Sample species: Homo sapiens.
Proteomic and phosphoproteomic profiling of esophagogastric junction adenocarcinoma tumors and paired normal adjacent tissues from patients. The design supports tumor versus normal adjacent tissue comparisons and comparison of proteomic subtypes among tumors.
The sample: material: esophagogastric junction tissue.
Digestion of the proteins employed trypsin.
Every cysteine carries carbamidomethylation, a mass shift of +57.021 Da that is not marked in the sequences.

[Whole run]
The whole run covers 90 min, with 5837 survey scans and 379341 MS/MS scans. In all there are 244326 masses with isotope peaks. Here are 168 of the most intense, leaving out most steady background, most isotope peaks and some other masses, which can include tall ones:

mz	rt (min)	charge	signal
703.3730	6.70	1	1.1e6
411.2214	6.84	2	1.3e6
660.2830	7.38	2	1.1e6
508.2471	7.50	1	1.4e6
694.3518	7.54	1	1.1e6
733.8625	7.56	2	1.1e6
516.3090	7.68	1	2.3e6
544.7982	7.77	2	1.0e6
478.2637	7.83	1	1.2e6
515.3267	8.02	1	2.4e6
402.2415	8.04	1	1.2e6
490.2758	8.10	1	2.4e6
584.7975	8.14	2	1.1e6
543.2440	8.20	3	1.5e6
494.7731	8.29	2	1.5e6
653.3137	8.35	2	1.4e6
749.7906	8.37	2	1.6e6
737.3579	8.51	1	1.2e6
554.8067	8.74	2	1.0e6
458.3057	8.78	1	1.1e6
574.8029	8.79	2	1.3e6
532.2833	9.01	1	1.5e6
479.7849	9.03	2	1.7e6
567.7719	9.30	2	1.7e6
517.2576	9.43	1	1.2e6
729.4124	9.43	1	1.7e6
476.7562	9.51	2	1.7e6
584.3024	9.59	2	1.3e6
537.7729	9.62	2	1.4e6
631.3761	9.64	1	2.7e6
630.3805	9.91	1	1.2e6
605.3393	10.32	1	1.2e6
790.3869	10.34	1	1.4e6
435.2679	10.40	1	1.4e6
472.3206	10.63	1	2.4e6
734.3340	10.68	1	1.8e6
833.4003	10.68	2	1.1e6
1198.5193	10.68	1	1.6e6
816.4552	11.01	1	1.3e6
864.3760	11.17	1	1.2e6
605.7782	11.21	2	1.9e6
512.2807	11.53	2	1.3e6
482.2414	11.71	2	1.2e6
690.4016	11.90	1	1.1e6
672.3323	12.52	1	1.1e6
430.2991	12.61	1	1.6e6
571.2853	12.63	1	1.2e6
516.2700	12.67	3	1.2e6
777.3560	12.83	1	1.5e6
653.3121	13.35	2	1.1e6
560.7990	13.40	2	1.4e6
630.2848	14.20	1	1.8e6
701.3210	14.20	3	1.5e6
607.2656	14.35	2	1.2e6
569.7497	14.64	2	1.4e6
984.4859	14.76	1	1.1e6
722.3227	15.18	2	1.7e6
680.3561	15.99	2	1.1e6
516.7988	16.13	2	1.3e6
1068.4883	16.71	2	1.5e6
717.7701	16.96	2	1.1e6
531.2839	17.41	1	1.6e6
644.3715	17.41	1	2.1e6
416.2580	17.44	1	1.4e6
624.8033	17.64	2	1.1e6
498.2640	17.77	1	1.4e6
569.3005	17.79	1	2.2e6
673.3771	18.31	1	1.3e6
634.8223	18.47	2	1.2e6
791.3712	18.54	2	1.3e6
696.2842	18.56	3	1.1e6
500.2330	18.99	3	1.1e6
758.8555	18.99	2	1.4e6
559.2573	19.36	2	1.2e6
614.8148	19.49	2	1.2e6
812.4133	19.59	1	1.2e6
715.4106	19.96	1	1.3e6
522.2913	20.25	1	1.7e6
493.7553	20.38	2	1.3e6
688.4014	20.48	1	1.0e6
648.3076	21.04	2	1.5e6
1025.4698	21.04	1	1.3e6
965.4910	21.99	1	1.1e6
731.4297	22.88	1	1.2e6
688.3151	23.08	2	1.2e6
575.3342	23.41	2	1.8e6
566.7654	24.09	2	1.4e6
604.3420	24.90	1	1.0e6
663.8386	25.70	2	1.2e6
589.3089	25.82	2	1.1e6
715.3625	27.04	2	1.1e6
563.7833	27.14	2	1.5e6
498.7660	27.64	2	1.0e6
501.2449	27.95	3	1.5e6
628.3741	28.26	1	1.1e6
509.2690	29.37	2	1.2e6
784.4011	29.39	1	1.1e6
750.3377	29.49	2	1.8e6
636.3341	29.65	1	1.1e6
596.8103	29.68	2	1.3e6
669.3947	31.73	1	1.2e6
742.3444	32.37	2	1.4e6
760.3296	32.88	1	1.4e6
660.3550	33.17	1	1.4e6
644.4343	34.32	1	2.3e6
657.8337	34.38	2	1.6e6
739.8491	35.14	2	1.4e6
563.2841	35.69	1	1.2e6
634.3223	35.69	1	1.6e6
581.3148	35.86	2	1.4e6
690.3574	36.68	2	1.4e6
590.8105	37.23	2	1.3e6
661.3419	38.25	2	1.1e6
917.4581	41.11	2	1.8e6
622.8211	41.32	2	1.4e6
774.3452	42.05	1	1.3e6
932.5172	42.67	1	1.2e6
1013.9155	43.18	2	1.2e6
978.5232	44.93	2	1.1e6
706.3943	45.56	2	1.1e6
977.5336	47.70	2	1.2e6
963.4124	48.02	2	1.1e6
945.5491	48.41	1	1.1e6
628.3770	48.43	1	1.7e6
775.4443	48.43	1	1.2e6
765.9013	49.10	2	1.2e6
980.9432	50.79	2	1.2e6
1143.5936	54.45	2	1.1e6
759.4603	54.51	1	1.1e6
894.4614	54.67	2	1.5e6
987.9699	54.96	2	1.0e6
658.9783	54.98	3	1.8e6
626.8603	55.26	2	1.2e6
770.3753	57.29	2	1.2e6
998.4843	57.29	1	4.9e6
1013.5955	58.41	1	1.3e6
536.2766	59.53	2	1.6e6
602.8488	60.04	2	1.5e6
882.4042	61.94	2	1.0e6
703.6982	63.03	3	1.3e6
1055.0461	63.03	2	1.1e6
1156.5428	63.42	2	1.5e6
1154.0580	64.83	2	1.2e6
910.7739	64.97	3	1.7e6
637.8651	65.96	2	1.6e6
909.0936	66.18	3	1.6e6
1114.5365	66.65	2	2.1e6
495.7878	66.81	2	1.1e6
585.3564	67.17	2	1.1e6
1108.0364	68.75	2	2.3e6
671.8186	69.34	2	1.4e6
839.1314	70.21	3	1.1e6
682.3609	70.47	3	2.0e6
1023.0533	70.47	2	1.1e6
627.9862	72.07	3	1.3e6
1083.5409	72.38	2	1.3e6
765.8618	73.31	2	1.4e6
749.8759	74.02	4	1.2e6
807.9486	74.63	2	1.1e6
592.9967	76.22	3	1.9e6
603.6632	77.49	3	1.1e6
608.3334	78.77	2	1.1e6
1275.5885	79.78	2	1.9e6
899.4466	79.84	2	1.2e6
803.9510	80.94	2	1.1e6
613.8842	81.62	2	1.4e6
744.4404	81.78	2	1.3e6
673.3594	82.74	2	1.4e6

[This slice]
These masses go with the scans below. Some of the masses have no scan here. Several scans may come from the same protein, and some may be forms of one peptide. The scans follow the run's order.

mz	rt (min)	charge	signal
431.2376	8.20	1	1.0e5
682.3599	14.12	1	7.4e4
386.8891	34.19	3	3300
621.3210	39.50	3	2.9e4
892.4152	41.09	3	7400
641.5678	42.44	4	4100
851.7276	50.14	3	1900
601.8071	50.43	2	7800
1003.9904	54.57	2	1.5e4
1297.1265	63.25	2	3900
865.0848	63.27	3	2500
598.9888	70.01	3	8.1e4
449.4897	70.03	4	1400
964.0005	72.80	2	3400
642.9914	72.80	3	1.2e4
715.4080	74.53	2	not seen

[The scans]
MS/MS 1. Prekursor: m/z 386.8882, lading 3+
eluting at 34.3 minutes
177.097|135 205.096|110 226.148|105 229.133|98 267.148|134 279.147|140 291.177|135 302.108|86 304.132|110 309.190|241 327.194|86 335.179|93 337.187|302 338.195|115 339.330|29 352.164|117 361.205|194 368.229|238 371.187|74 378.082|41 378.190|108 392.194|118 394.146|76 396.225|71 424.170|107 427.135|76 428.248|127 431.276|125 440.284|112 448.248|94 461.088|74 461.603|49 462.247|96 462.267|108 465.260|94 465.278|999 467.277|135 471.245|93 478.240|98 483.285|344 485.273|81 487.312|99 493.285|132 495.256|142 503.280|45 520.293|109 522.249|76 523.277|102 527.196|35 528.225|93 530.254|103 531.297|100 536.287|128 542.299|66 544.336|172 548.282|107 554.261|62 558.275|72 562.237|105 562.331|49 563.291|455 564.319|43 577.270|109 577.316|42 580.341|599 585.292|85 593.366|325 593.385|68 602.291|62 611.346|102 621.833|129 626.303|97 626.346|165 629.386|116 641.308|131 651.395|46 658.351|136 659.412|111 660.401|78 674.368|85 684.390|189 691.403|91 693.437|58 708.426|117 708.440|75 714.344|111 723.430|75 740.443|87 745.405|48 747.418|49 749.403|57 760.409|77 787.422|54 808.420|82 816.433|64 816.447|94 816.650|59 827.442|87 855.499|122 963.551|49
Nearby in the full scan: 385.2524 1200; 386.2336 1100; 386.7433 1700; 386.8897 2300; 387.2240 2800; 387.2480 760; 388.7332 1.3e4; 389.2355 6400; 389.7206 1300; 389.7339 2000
Fragment matches: no ion series assigned
Proposed sequence: none found

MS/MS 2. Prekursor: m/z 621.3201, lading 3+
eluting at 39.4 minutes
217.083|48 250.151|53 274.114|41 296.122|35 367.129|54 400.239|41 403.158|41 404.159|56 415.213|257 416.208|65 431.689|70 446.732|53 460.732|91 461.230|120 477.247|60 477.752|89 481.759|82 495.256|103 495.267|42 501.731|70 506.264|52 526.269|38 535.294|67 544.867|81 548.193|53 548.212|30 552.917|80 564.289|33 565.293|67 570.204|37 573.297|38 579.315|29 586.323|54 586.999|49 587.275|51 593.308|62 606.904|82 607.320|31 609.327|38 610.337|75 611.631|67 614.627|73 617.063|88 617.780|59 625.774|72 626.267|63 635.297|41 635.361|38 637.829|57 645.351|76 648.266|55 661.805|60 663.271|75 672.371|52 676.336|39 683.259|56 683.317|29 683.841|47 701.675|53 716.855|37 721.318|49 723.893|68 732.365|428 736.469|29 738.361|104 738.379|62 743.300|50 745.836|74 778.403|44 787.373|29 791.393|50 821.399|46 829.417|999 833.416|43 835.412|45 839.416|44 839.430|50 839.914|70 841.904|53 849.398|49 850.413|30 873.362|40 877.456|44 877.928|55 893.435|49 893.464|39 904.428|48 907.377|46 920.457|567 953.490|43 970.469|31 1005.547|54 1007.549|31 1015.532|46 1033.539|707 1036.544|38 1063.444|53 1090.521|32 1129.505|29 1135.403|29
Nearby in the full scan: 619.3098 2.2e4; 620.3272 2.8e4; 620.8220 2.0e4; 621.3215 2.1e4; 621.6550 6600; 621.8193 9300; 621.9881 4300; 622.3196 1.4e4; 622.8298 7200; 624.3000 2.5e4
Fragment matches:
732.37  y(6)
829.42  y(7) +P
415.21  y(7)++
839.42  y(15)++
564.29  b(5)
920.46  b(9)
460.73  b(9)++
1033.54  b(10) +L
645.35  b(6)-H2O
416.21  b(8)-H2O++
1015.53  b(10)-H2O
835.41  b(16)-H2O++
1005.55  a(10)
839.91  y(15)++ 13C
Proposed sequence: ALQNHVGEALPPEMVTR - 0.90
Source protein: MTOR-associated protein MEAK7 (MEAK7, Q6P9B6)

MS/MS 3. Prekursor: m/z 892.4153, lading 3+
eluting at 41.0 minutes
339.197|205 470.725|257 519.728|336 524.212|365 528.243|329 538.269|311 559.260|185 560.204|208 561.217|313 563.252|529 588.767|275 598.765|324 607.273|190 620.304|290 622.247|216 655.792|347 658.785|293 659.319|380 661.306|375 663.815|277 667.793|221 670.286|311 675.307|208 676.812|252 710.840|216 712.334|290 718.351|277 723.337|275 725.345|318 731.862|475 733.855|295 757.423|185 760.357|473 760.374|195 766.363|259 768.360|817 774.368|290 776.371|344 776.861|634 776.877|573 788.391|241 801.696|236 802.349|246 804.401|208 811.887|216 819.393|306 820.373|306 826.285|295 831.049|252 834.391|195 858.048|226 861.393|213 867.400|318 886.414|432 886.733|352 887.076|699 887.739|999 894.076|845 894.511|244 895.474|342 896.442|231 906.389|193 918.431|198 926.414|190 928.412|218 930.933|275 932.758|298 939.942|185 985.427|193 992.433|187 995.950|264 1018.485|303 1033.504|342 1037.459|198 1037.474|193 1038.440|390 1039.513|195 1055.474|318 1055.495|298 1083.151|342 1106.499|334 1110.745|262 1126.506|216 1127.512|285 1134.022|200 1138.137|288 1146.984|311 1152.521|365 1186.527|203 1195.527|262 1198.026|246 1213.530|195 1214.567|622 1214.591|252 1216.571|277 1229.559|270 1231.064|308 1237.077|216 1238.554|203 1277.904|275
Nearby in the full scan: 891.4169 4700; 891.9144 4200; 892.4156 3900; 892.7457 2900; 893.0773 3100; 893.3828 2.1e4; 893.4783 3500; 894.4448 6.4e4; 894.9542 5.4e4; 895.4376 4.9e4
Fragment matches:
1055.47  y(8)
528.24  y(8)++
1126.51  y(9) +A
1213.53  y(10) +S
607.27  y(10)++
663.82  y(11)++ +L
776.37  y(13)++ +PQ
1238.55  y(21)++
659.32  b(6)
760.37  b(7) +T
1037.47  b(9) +YN
675.31  b(12)++ +SPQ
731.86  b(13)++ +L
1134.02  b(20)++
1038.44  y(8)-NH3
519.73  y(8)-NH3++
1195.53  y(10)-H2O
598.77  y(10)-NH3++
1229.56  y(21)-H2O++
906.39  b(8)-NH3
1106.50  b(10)-H2O
723.34  b(13)-NH3++
766.36  b(14)-H2O++
930.93  b(17)-NH3++
886.41  prec-H2O+++
886.73  prec-NH3+++
776.88  y(13)++ 13C
1127.51  y(9) 13C
Proposed sequence: AKPTCTTYNSPQLSAQENFQFDK - 0.90
Source protein: MTOR-associated protein MEAK7 (MEAK7, Q6P9B6)

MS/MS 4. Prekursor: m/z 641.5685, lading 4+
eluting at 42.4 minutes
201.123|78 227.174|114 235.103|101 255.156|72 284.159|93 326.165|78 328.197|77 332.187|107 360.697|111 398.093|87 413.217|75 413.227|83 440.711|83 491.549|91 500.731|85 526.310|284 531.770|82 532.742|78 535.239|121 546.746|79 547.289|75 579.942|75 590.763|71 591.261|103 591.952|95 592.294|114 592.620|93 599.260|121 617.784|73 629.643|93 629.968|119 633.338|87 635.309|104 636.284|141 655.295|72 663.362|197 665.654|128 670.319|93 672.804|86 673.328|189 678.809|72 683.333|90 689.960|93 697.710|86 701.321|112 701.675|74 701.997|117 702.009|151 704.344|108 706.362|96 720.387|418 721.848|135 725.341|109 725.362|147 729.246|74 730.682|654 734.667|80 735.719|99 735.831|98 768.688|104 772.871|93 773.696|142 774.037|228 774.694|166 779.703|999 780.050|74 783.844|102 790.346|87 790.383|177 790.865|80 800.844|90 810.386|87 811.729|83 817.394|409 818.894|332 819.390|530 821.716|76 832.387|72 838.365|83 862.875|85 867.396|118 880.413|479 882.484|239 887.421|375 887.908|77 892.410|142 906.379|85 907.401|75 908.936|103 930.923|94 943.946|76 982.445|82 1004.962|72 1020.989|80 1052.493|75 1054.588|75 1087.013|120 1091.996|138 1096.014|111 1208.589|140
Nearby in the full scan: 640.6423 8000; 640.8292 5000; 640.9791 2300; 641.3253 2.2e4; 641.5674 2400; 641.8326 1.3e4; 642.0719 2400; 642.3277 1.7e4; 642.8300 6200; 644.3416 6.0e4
Fragment matches:
413.23  y(3) +THR
526.31  y(4) +I
663.36  y(5) +H
332.19  y(5)++
720.39  y(6) +G
360.70  y(6)++
880.41  y(7) +C
440.71  y(7)++
790.38  y(13)++
818.89  y(14)++ +G
887.42  y(15)++ +H
591.95  y(15)+++
943.95  y(16)++ +L
629.64  y(16)+++
701.68  y(18)+++ +SE
730.68  y(19)+++ +S
779.70  y(20)+++ +F
817.39  y(21)+++ +L
227.17  b(2) +LL
1208.59  b(11)
721.85  b(13)++ +FS
810.39  y(14)-NH3++
1087.01  y(19)-NH3++
702.01  y(18)+++ 13C
819.39  y(14)++ 13C
Proposed sequence: LLFSSELHGHSFSQLCGHITHR - 0.99
Source protein: MTOR-associated protein MEAK7 (MEAK7, Q6P9B6)

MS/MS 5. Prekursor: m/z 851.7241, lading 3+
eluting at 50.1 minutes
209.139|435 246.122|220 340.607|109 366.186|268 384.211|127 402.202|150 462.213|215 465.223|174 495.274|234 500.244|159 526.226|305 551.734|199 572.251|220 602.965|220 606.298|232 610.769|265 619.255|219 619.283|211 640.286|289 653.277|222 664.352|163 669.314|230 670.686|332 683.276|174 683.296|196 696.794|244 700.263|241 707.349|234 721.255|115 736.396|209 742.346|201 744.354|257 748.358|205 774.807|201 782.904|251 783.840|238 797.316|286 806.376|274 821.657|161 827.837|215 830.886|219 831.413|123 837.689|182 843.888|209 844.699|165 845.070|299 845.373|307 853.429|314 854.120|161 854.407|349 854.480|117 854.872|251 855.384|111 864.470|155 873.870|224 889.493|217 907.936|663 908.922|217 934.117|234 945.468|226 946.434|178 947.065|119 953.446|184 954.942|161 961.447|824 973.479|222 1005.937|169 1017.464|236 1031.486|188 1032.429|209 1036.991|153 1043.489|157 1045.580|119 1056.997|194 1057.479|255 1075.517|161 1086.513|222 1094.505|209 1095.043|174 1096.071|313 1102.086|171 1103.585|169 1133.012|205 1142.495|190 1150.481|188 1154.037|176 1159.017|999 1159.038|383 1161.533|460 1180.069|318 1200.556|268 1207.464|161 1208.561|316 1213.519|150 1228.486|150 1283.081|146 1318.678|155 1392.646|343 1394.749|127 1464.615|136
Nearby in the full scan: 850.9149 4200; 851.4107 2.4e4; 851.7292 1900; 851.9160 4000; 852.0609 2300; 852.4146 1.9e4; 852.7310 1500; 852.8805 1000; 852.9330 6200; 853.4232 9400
Fragment matches:
961.45  y(8)
954.94  y(16)++
1057.00  y(18)++ +GF
1159.02  y(20)++ +FG
1208.56  y(21)++ +V
402.20  b(8)++
683.30  b(12)++
1464.62  b(13) +V
1075.52  b(19)++
1133.01  b(20)++ +D
572.25  y(5)-NH3
946.43  y(16)-NH3++
366.19  b(3)-H2O
1032.43  b(10)-H2O
209.14  a(2)
Proposed sequence: HVFGGFASCSWEVKPQFQGDNR - 0.90
Source protein: MTOR-associated protein MEAK7 (MEAK7, Q6P9B6)

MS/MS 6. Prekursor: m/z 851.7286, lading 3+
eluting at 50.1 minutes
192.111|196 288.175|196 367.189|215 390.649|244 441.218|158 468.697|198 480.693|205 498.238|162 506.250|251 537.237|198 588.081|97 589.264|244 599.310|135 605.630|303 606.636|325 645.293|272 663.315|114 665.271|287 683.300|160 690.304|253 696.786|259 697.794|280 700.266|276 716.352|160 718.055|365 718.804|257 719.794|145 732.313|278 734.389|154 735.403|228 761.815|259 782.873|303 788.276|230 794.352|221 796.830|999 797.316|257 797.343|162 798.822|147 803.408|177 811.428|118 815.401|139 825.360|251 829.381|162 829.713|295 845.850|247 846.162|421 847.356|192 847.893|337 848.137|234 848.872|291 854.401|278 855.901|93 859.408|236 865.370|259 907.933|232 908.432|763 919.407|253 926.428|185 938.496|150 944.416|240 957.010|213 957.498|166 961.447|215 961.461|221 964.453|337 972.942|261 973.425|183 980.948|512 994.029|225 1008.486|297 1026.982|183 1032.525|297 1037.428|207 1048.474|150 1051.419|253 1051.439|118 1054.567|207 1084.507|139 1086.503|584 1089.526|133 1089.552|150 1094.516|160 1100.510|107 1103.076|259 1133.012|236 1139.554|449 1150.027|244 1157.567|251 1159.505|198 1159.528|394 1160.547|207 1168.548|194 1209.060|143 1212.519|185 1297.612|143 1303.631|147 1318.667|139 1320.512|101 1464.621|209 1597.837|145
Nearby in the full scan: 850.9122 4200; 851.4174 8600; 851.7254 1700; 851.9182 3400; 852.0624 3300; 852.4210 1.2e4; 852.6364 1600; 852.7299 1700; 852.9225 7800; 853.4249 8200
The same precursor as scan 5 and at about the same time. Recurring here: scan 5's b(12)++, b(13), b(20)++ and y(8).
Fragment matches:
589.26  y(5)
961.45  y(8) +PQF
1089.55  y(9) +K
919.41  y(15)++
441.22  b(4)
498.24  b(5) +G
716.35  b(7) +FA
683.30  b(12)++
1464.62  b(13) +V
1133.01  b(20)++
847.36  y(7)-NH3
944.42  y(8)-NH3
1048.47  y(18)-NH3++
1150.03  y(20)-H2O++
Proposed sequence: HVFGGFASCSWEVKPQFQGDNR - 0.90
Source protein: MTOR-associated protein MEAK7 (MEAK7, Q6P9B6)

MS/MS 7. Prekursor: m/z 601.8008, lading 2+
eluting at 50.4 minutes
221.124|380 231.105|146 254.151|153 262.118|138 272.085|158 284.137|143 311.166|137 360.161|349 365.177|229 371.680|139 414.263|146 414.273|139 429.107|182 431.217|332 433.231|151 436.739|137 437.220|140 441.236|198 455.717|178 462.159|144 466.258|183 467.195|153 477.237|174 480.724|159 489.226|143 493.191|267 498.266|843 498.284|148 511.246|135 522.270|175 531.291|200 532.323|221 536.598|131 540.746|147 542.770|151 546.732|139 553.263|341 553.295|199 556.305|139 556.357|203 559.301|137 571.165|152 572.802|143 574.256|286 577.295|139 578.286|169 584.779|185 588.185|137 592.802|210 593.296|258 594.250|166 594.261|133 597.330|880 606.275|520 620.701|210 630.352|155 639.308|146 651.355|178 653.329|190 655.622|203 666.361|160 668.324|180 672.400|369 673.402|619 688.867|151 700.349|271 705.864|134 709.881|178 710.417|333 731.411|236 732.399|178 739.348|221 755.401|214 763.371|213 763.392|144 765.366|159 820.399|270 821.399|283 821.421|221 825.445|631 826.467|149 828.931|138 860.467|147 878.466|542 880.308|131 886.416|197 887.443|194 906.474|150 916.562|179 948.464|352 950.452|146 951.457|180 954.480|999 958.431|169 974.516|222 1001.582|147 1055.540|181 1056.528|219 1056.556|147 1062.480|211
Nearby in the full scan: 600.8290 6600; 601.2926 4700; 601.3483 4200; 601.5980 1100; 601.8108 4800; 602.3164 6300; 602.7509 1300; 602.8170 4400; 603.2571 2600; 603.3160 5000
Fragment matches:
498.27  y(5)
597.33  y(6) +V
710.42  y(7) +L
825.45  y(8) +D
954.48  y(9) +E
1055.54  y(10) +T
493.19  b(4)
606.28  b(5) +L
948.46  b(9)
592.80  prec-H2O++
593.30  prec-NH3++
Proposed sequence: FTEDLVGSVVH - 0.99
Source protein: MTOR-associated protein MEAK7 (MEAK7, Q6P9B6)

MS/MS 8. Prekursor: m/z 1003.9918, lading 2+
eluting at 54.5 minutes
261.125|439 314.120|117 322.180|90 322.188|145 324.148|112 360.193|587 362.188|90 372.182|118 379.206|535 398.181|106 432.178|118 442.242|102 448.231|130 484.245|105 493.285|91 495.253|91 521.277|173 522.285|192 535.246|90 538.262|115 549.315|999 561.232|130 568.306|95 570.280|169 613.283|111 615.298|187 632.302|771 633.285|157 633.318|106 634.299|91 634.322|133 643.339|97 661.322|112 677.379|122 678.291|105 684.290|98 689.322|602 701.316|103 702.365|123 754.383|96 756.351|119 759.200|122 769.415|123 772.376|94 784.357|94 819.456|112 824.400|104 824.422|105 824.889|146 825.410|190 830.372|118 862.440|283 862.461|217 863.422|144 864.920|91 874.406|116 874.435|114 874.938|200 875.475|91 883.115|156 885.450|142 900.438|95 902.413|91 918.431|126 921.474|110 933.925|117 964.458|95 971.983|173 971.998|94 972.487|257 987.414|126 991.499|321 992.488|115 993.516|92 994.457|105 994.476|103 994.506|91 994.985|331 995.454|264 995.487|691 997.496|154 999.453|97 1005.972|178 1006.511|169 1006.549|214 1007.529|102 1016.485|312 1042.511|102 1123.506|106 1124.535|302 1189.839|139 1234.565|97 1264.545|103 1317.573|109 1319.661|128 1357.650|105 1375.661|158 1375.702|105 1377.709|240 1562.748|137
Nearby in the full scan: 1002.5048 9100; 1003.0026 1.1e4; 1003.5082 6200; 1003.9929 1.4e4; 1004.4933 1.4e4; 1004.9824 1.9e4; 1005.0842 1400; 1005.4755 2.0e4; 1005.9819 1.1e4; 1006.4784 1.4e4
Fragment matches:
322.19  y(2) +FR
379.21  y(3) +G
549.32  y(5) +GL
677.38  y(6) +Q
862.46  y(8) +NA
991.50  y(9) +E
1375.66  y(13)
824.40  y(16)++ +SGQ
261.13  b(2) +M[+15.9949]L
360.19  b(3) +V
632.30  b(6) +SGQ
689.32  b(7) +G
885.45  b(9) +PV
1016.49  b(10) +M
362.19  y(3)-NH3
1357.65  y(13)-H2O
772.38  y(15)-NH3++
864.92  y(17)-H2O++
921.47  y(18)-H2O++
568.31  b(6)-CH4SO
999.45  b(10)-NH3
972.00  prec-CH4SO++
994.99  prec-H2O++
995.49  prec-NH3++
Proposed sequence: M[+15.9949]LVSGQGPVMENAQGLGFR - 0.99
Source protein: Haloacid dehalogenase-like hydrolase domain-containing 5 (HDHD5, Q9BXW7)

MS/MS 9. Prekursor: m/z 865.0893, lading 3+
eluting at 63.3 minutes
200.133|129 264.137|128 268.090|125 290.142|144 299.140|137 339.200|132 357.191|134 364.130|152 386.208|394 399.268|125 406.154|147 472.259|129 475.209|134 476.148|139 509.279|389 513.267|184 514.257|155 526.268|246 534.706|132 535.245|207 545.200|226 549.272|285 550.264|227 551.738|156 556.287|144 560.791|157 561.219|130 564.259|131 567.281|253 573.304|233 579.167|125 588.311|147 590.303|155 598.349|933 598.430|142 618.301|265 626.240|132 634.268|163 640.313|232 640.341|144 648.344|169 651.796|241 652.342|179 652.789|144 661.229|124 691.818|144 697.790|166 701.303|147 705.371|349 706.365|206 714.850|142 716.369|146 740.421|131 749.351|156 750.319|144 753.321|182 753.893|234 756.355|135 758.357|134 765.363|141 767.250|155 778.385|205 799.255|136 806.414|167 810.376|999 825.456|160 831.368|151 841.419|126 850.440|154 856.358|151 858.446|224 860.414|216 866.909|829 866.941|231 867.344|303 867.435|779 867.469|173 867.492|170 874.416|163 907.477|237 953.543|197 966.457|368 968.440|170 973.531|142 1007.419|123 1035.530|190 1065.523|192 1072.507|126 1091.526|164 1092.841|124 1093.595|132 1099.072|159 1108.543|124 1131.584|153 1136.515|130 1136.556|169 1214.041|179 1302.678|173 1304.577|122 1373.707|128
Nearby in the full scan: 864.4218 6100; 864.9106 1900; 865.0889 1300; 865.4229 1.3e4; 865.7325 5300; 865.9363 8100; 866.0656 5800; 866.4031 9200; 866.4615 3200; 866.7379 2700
Fragment matches:
386.21  y(3) +NPR
549.27  y(4) +Y
648.34  y(5) +V
705.37  y(6) +G
806.41  y(7) +T
966.46  y(8) +C
1065.52  y(9) +V
640.31  b(6)
475.21  y(8)-NH3++
357.19  a(3)
Proposed sequence: QQQPSASQSCISILVCTGVYNPR - 0.90
Source protein: Haloacid dehalogenase-like hydrolase domain-containing 5 (HDHD5, Q9BXW7)

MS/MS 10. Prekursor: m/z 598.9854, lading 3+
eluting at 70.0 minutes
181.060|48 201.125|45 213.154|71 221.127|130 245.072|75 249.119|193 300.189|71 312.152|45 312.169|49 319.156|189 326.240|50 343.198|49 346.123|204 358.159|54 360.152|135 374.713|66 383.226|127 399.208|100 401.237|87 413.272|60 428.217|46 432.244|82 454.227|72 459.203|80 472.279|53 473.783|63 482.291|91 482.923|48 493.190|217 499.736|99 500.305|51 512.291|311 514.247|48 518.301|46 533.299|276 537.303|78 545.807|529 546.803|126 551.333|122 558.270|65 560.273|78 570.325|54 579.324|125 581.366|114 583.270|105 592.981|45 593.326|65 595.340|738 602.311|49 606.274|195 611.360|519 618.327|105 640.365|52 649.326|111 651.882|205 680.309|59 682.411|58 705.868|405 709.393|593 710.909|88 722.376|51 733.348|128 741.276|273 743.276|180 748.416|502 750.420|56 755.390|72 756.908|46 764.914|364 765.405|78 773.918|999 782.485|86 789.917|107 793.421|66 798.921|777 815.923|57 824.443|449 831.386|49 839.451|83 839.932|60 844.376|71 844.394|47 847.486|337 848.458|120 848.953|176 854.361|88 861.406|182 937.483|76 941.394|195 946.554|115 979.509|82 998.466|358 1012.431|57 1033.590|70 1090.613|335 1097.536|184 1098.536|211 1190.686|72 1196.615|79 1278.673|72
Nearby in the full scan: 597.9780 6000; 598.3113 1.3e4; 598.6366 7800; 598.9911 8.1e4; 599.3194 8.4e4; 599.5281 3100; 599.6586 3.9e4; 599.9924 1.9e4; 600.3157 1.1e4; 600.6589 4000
Compared with scan 7, the neutral mass is about 592.35 Da heavier. Recurring here: scan 7's b(4) and b(5). Moved by the same mass: that scan's y(5) to 1090.61 (y(10) here).
Fragment matches:
399.21  y(3) +SHR
512.29  y(4) +L
611.36  y(5) +V
748.42  y(6) +H
374.71  y(6)++
847.49  y(7) +V
946.55  y(8) +V
473.78  y(8)++
1033.59  y(9) +S
1090.61  y(10) +G
545.81  y(10)++
595.34  y(11)++ +V
651.88  y(12)++ +L
709.39  y(13)++ +D
773.92  y(14)++ +E
824.44  y(15)++ +T
249.12  b(2) +FT
493.19  b(4) +ED
606.27  b(5) +L
764.91  y(14)-H2O++
765.41  y(14)-NH3++
815.92  y(15)-NH3++
360.15  b(3)-H2O
831.39  b(8)-H2O
221.13  a(2)
592.98  prec-H2O+++
300.19  internal VLS
343.20  internal VGSV
346.12  internal TED
358.16  internal EDL
459.20  internal TEDL
Proposed sequence: FTEDLVGSVVHVLSHR - 0.99
Source protein: MTOR-associated protein MEAK7 (MEAK7, Q6P9B6)

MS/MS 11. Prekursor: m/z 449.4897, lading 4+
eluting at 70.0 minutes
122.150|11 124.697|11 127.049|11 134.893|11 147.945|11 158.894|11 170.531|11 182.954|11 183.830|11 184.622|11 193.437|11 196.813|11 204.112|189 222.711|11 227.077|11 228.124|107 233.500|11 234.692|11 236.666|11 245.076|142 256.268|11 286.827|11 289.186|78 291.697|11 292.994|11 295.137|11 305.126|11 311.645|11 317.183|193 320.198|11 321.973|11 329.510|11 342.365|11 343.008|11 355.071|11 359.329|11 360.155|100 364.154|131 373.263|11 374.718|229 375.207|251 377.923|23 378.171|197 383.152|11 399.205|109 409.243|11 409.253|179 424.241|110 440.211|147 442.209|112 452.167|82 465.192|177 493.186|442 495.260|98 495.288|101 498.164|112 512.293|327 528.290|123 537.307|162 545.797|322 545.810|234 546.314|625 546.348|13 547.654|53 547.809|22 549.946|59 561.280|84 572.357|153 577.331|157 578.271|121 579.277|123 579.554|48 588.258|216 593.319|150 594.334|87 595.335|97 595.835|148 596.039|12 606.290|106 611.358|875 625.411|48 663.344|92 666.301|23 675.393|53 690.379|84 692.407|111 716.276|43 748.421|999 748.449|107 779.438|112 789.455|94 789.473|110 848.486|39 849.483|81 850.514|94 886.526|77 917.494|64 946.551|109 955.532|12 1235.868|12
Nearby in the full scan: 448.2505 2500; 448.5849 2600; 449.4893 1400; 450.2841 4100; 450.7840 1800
Same neutral mass as scan 10, in a different charge state and at about the same time. Recurring here: scan 10's y(3), y(4), y(5), y(6), y(6)++, y(8), y(10)++ and y(11)++.
Fragment matches:
399.21  y(3) +SHR
512.29  y(4) +L
611.36  y(5) +V
748.42  y(6) +H
374.72  y(6)++
424.24  y(7)++ +V
946.55  y(8) +V
545.81  y(10)++ +GS
595.34  y(11)++ +V
378.17  b(3) +FTE
493.19  b(4) +D
495.26  y(4)-NH3
594.33  y(5)-NH3
360.16  b(3)-H2O
588.26  b(5)-H2O
465.19  a(4)
245.08  internal ED
Proposed sequence: FTEDLVGSVVHVLSHR - 0.99
Source protein: MTOR-associated protein MEAK7 (MEAK7, Q6P9B6)

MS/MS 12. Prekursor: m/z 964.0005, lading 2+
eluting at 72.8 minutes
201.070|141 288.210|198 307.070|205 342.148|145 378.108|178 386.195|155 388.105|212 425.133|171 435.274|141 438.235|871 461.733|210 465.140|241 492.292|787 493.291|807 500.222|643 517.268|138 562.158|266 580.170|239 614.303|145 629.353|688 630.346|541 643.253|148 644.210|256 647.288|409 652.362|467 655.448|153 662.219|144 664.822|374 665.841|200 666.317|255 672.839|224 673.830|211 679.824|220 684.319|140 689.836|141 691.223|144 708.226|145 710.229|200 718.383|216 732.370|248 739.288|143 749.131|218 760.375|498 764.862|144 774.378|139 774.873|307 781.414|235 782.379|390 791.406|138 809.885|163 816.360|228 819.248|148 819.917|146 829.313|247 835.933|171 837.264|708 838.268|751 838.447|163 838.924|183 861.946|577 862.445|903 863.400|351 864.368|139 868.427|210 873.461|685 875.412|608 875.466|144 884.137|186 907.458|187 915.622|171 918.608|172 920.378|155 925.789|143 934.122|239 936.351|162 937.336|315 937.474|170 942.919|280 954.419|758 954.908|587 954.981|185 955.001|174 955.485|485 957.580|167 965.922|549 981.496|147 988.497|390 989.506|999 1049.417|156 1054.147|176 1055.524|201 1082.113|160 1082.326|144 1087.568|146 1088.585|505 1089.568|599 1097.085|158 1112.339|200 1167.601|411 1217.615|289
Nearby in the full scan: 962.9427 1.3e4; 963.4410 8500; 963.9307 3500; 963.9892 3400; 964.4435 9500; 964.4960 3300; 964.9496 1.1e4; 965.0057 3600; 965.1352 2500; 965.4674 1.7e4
Fragment matches:
438.24  y(3) +YQK
652.36  y(5) +TI
781.41  y(6) +E
1167.60  y(9) +LCL
861.95  y(14)++
500.22  b(5)
647.29  b(6) +F
760.38  b(7) +L
873.46  b(8) +L
679.82  b(12)-H2O++
954.98  prec-H2O++
955.49  prec-NH3++
862.45  y(14)++ 13C
Proposed sequence: FGHGTFLLCLETIYQK - 0.99
Source protein: Haloacid dehalogenase-like hydrolase domain-containing 5 (HDHD5, Q9BXW7)

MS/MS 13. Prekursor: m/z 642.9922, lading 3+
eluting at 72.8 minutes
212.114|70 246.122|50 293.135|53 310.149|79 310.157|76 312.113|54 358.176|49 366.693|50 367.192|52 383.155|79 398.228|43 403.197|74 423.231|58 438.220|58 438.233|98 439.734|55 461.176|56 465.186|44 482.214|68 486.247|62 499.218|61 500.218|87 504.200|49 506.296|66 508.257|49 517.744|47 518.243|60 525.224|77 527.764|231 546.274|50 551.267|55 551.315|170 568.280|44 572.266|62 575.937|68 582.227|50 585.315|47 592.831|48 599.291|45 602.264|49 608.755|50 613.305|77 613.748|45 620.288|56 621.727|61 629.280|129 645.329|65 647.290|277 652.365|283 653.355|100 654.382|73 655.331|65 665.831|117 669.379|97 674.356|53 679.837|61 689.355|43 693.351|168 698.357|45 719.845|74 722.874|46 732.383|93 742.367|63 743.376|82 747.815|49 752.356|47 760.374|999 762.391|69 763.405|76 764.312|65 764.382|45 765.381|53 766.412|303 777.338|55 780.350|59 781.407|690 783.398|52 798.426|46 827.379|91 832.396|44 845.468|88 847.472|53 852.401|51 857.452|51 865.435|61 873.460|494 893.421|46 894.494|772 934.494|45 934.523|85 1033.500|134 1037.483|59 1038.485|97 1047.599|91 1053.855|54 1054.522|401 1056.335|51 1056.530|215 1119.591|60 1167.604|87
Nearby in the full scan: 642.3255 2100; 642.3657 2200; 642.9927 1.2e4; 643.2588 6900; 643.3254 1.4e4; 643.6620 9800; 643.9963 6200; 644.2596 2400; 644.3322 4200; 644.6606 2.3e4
Same neutral mass as scan 12, in a different charge state and at about the same time. The peaks in common include scan 12's b(5), b(6), b(7), b(8), y(3), y(5), y(6) and y(9).
Fragment matches:
438.23  y(3) +YQK
551.32  y(4) +I
652.37  y(5) +T
781.41  y(6) +E
894.49  y(7) +L
1054.52  y(8) +C
527.76  y(8)++
1167.60  y(9) +L
500.22  b(5)
647.29  b(6) +F
760.37  b(7) +L
873.46  b(8) +L
764.38  y(6)-NH3
482.21  b(5)-H2O
629.28  b(6)-H2O
742.37  b(7)-H2O
679.84  b(12)-H2O++
732.38  a(7)
845.47  a(8)
Proposed sequence: FGHGTFLLCLETIYQK - 0.99
Source protein: Haloacid dehalogenase-like hydrolase domain-containing 5 (HDHD5, Q9BXW7)

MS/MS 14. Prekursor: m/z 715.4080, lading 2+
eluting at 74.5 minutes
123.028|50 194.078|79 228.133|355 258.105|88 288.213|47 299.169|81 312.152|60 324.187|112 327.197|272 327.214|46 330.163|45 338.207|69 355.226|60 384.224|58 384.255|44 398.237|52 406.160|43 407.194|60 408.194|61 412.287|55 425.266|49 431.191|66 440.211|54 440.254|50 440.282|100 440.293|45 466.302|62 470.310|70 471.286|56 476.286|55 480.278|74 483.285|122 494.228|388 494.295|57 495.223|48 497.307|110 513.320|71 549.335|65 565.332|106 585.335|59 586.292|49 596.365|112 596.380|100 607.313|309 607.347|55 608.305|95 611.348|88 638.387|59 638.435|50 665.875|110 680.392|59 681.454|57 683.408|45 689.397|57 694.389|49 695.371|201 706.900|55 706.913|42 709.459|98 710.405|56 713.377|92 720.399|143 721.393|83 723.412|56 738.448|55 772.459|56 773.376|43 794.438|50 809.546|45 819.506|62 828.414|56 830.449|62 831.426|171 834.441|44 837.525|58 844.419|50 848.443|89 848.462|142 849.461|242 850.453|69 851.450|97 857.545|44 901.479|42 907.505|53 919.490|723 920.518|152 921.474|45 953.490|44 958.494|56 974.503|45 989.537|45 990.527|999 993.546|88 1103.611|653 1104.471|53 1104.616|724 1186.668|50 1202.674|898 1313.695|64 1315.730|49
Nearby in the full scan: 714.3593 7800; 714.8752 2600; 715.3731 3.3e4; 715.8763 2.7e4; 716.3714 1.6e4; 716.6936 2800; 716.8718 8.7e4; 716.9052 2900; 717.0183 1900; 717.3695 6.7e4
Fragment matches: no ion series assigned
Proposed sequence: no peptide assigned

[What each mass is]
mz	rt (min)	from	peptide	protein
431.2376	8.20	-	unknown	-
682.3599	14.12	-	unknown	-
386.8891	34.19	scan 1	unknown	-
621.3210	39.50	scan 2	ALQNHVGEALPPEMVTR	MEAK7
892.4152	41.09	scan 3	AKPTCTTYNSPQLSAQENFQFDK	MEAK7
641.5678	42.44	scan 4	LLFSSELHGHSFSQLCGHITHR	MEAK7
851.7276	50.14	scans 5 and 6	HVFGGFASCSWEVKPQFQGDNR	MEAK7
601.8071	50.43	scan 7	FTEDLVGSVVH	MEAK7
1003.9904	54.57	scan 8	M[+15.9949]LVSGQGPVMENAQGLGFR	HDHD5
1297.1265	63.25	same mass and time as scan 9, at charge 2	QQQPSASQSCISILVCTGVYNPR	HDHD5
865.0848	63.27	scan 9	QQQPSASQSCISILVCTGVYNPR	HDHD5
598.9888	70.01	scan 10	FTEDLVGSVVHVLSHR	MEAK7
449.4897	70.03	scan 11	FTEDLVGSVVHVLSHR	MEAK7
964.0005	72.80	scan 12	FGHGTFLLCLETIYQK	HDHD5
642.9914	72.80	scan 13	FGHGTFLLCLETIYQK	HDHD5
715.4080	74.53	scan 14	unknown	-

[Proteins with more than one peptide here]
- Scans 2, 3, 4, 5, 6, 7, 10 and 11: 6 peptides of MTOR-associated protein MEAK7 (MEAK7, Q6P9B6). These scans cover residues 49-65, 129-144, 268-289, 302-323 and 383-405 of its 456 residues.
- Scans 8, 9, 12 and 13: 3 peptides of Haloacid dehalogenase-like hydrolase domain-containing 5 (HDHD5, Q9BXW7). These scans cover residues 134-152, 250-265 and 347-369 of its 423 residues.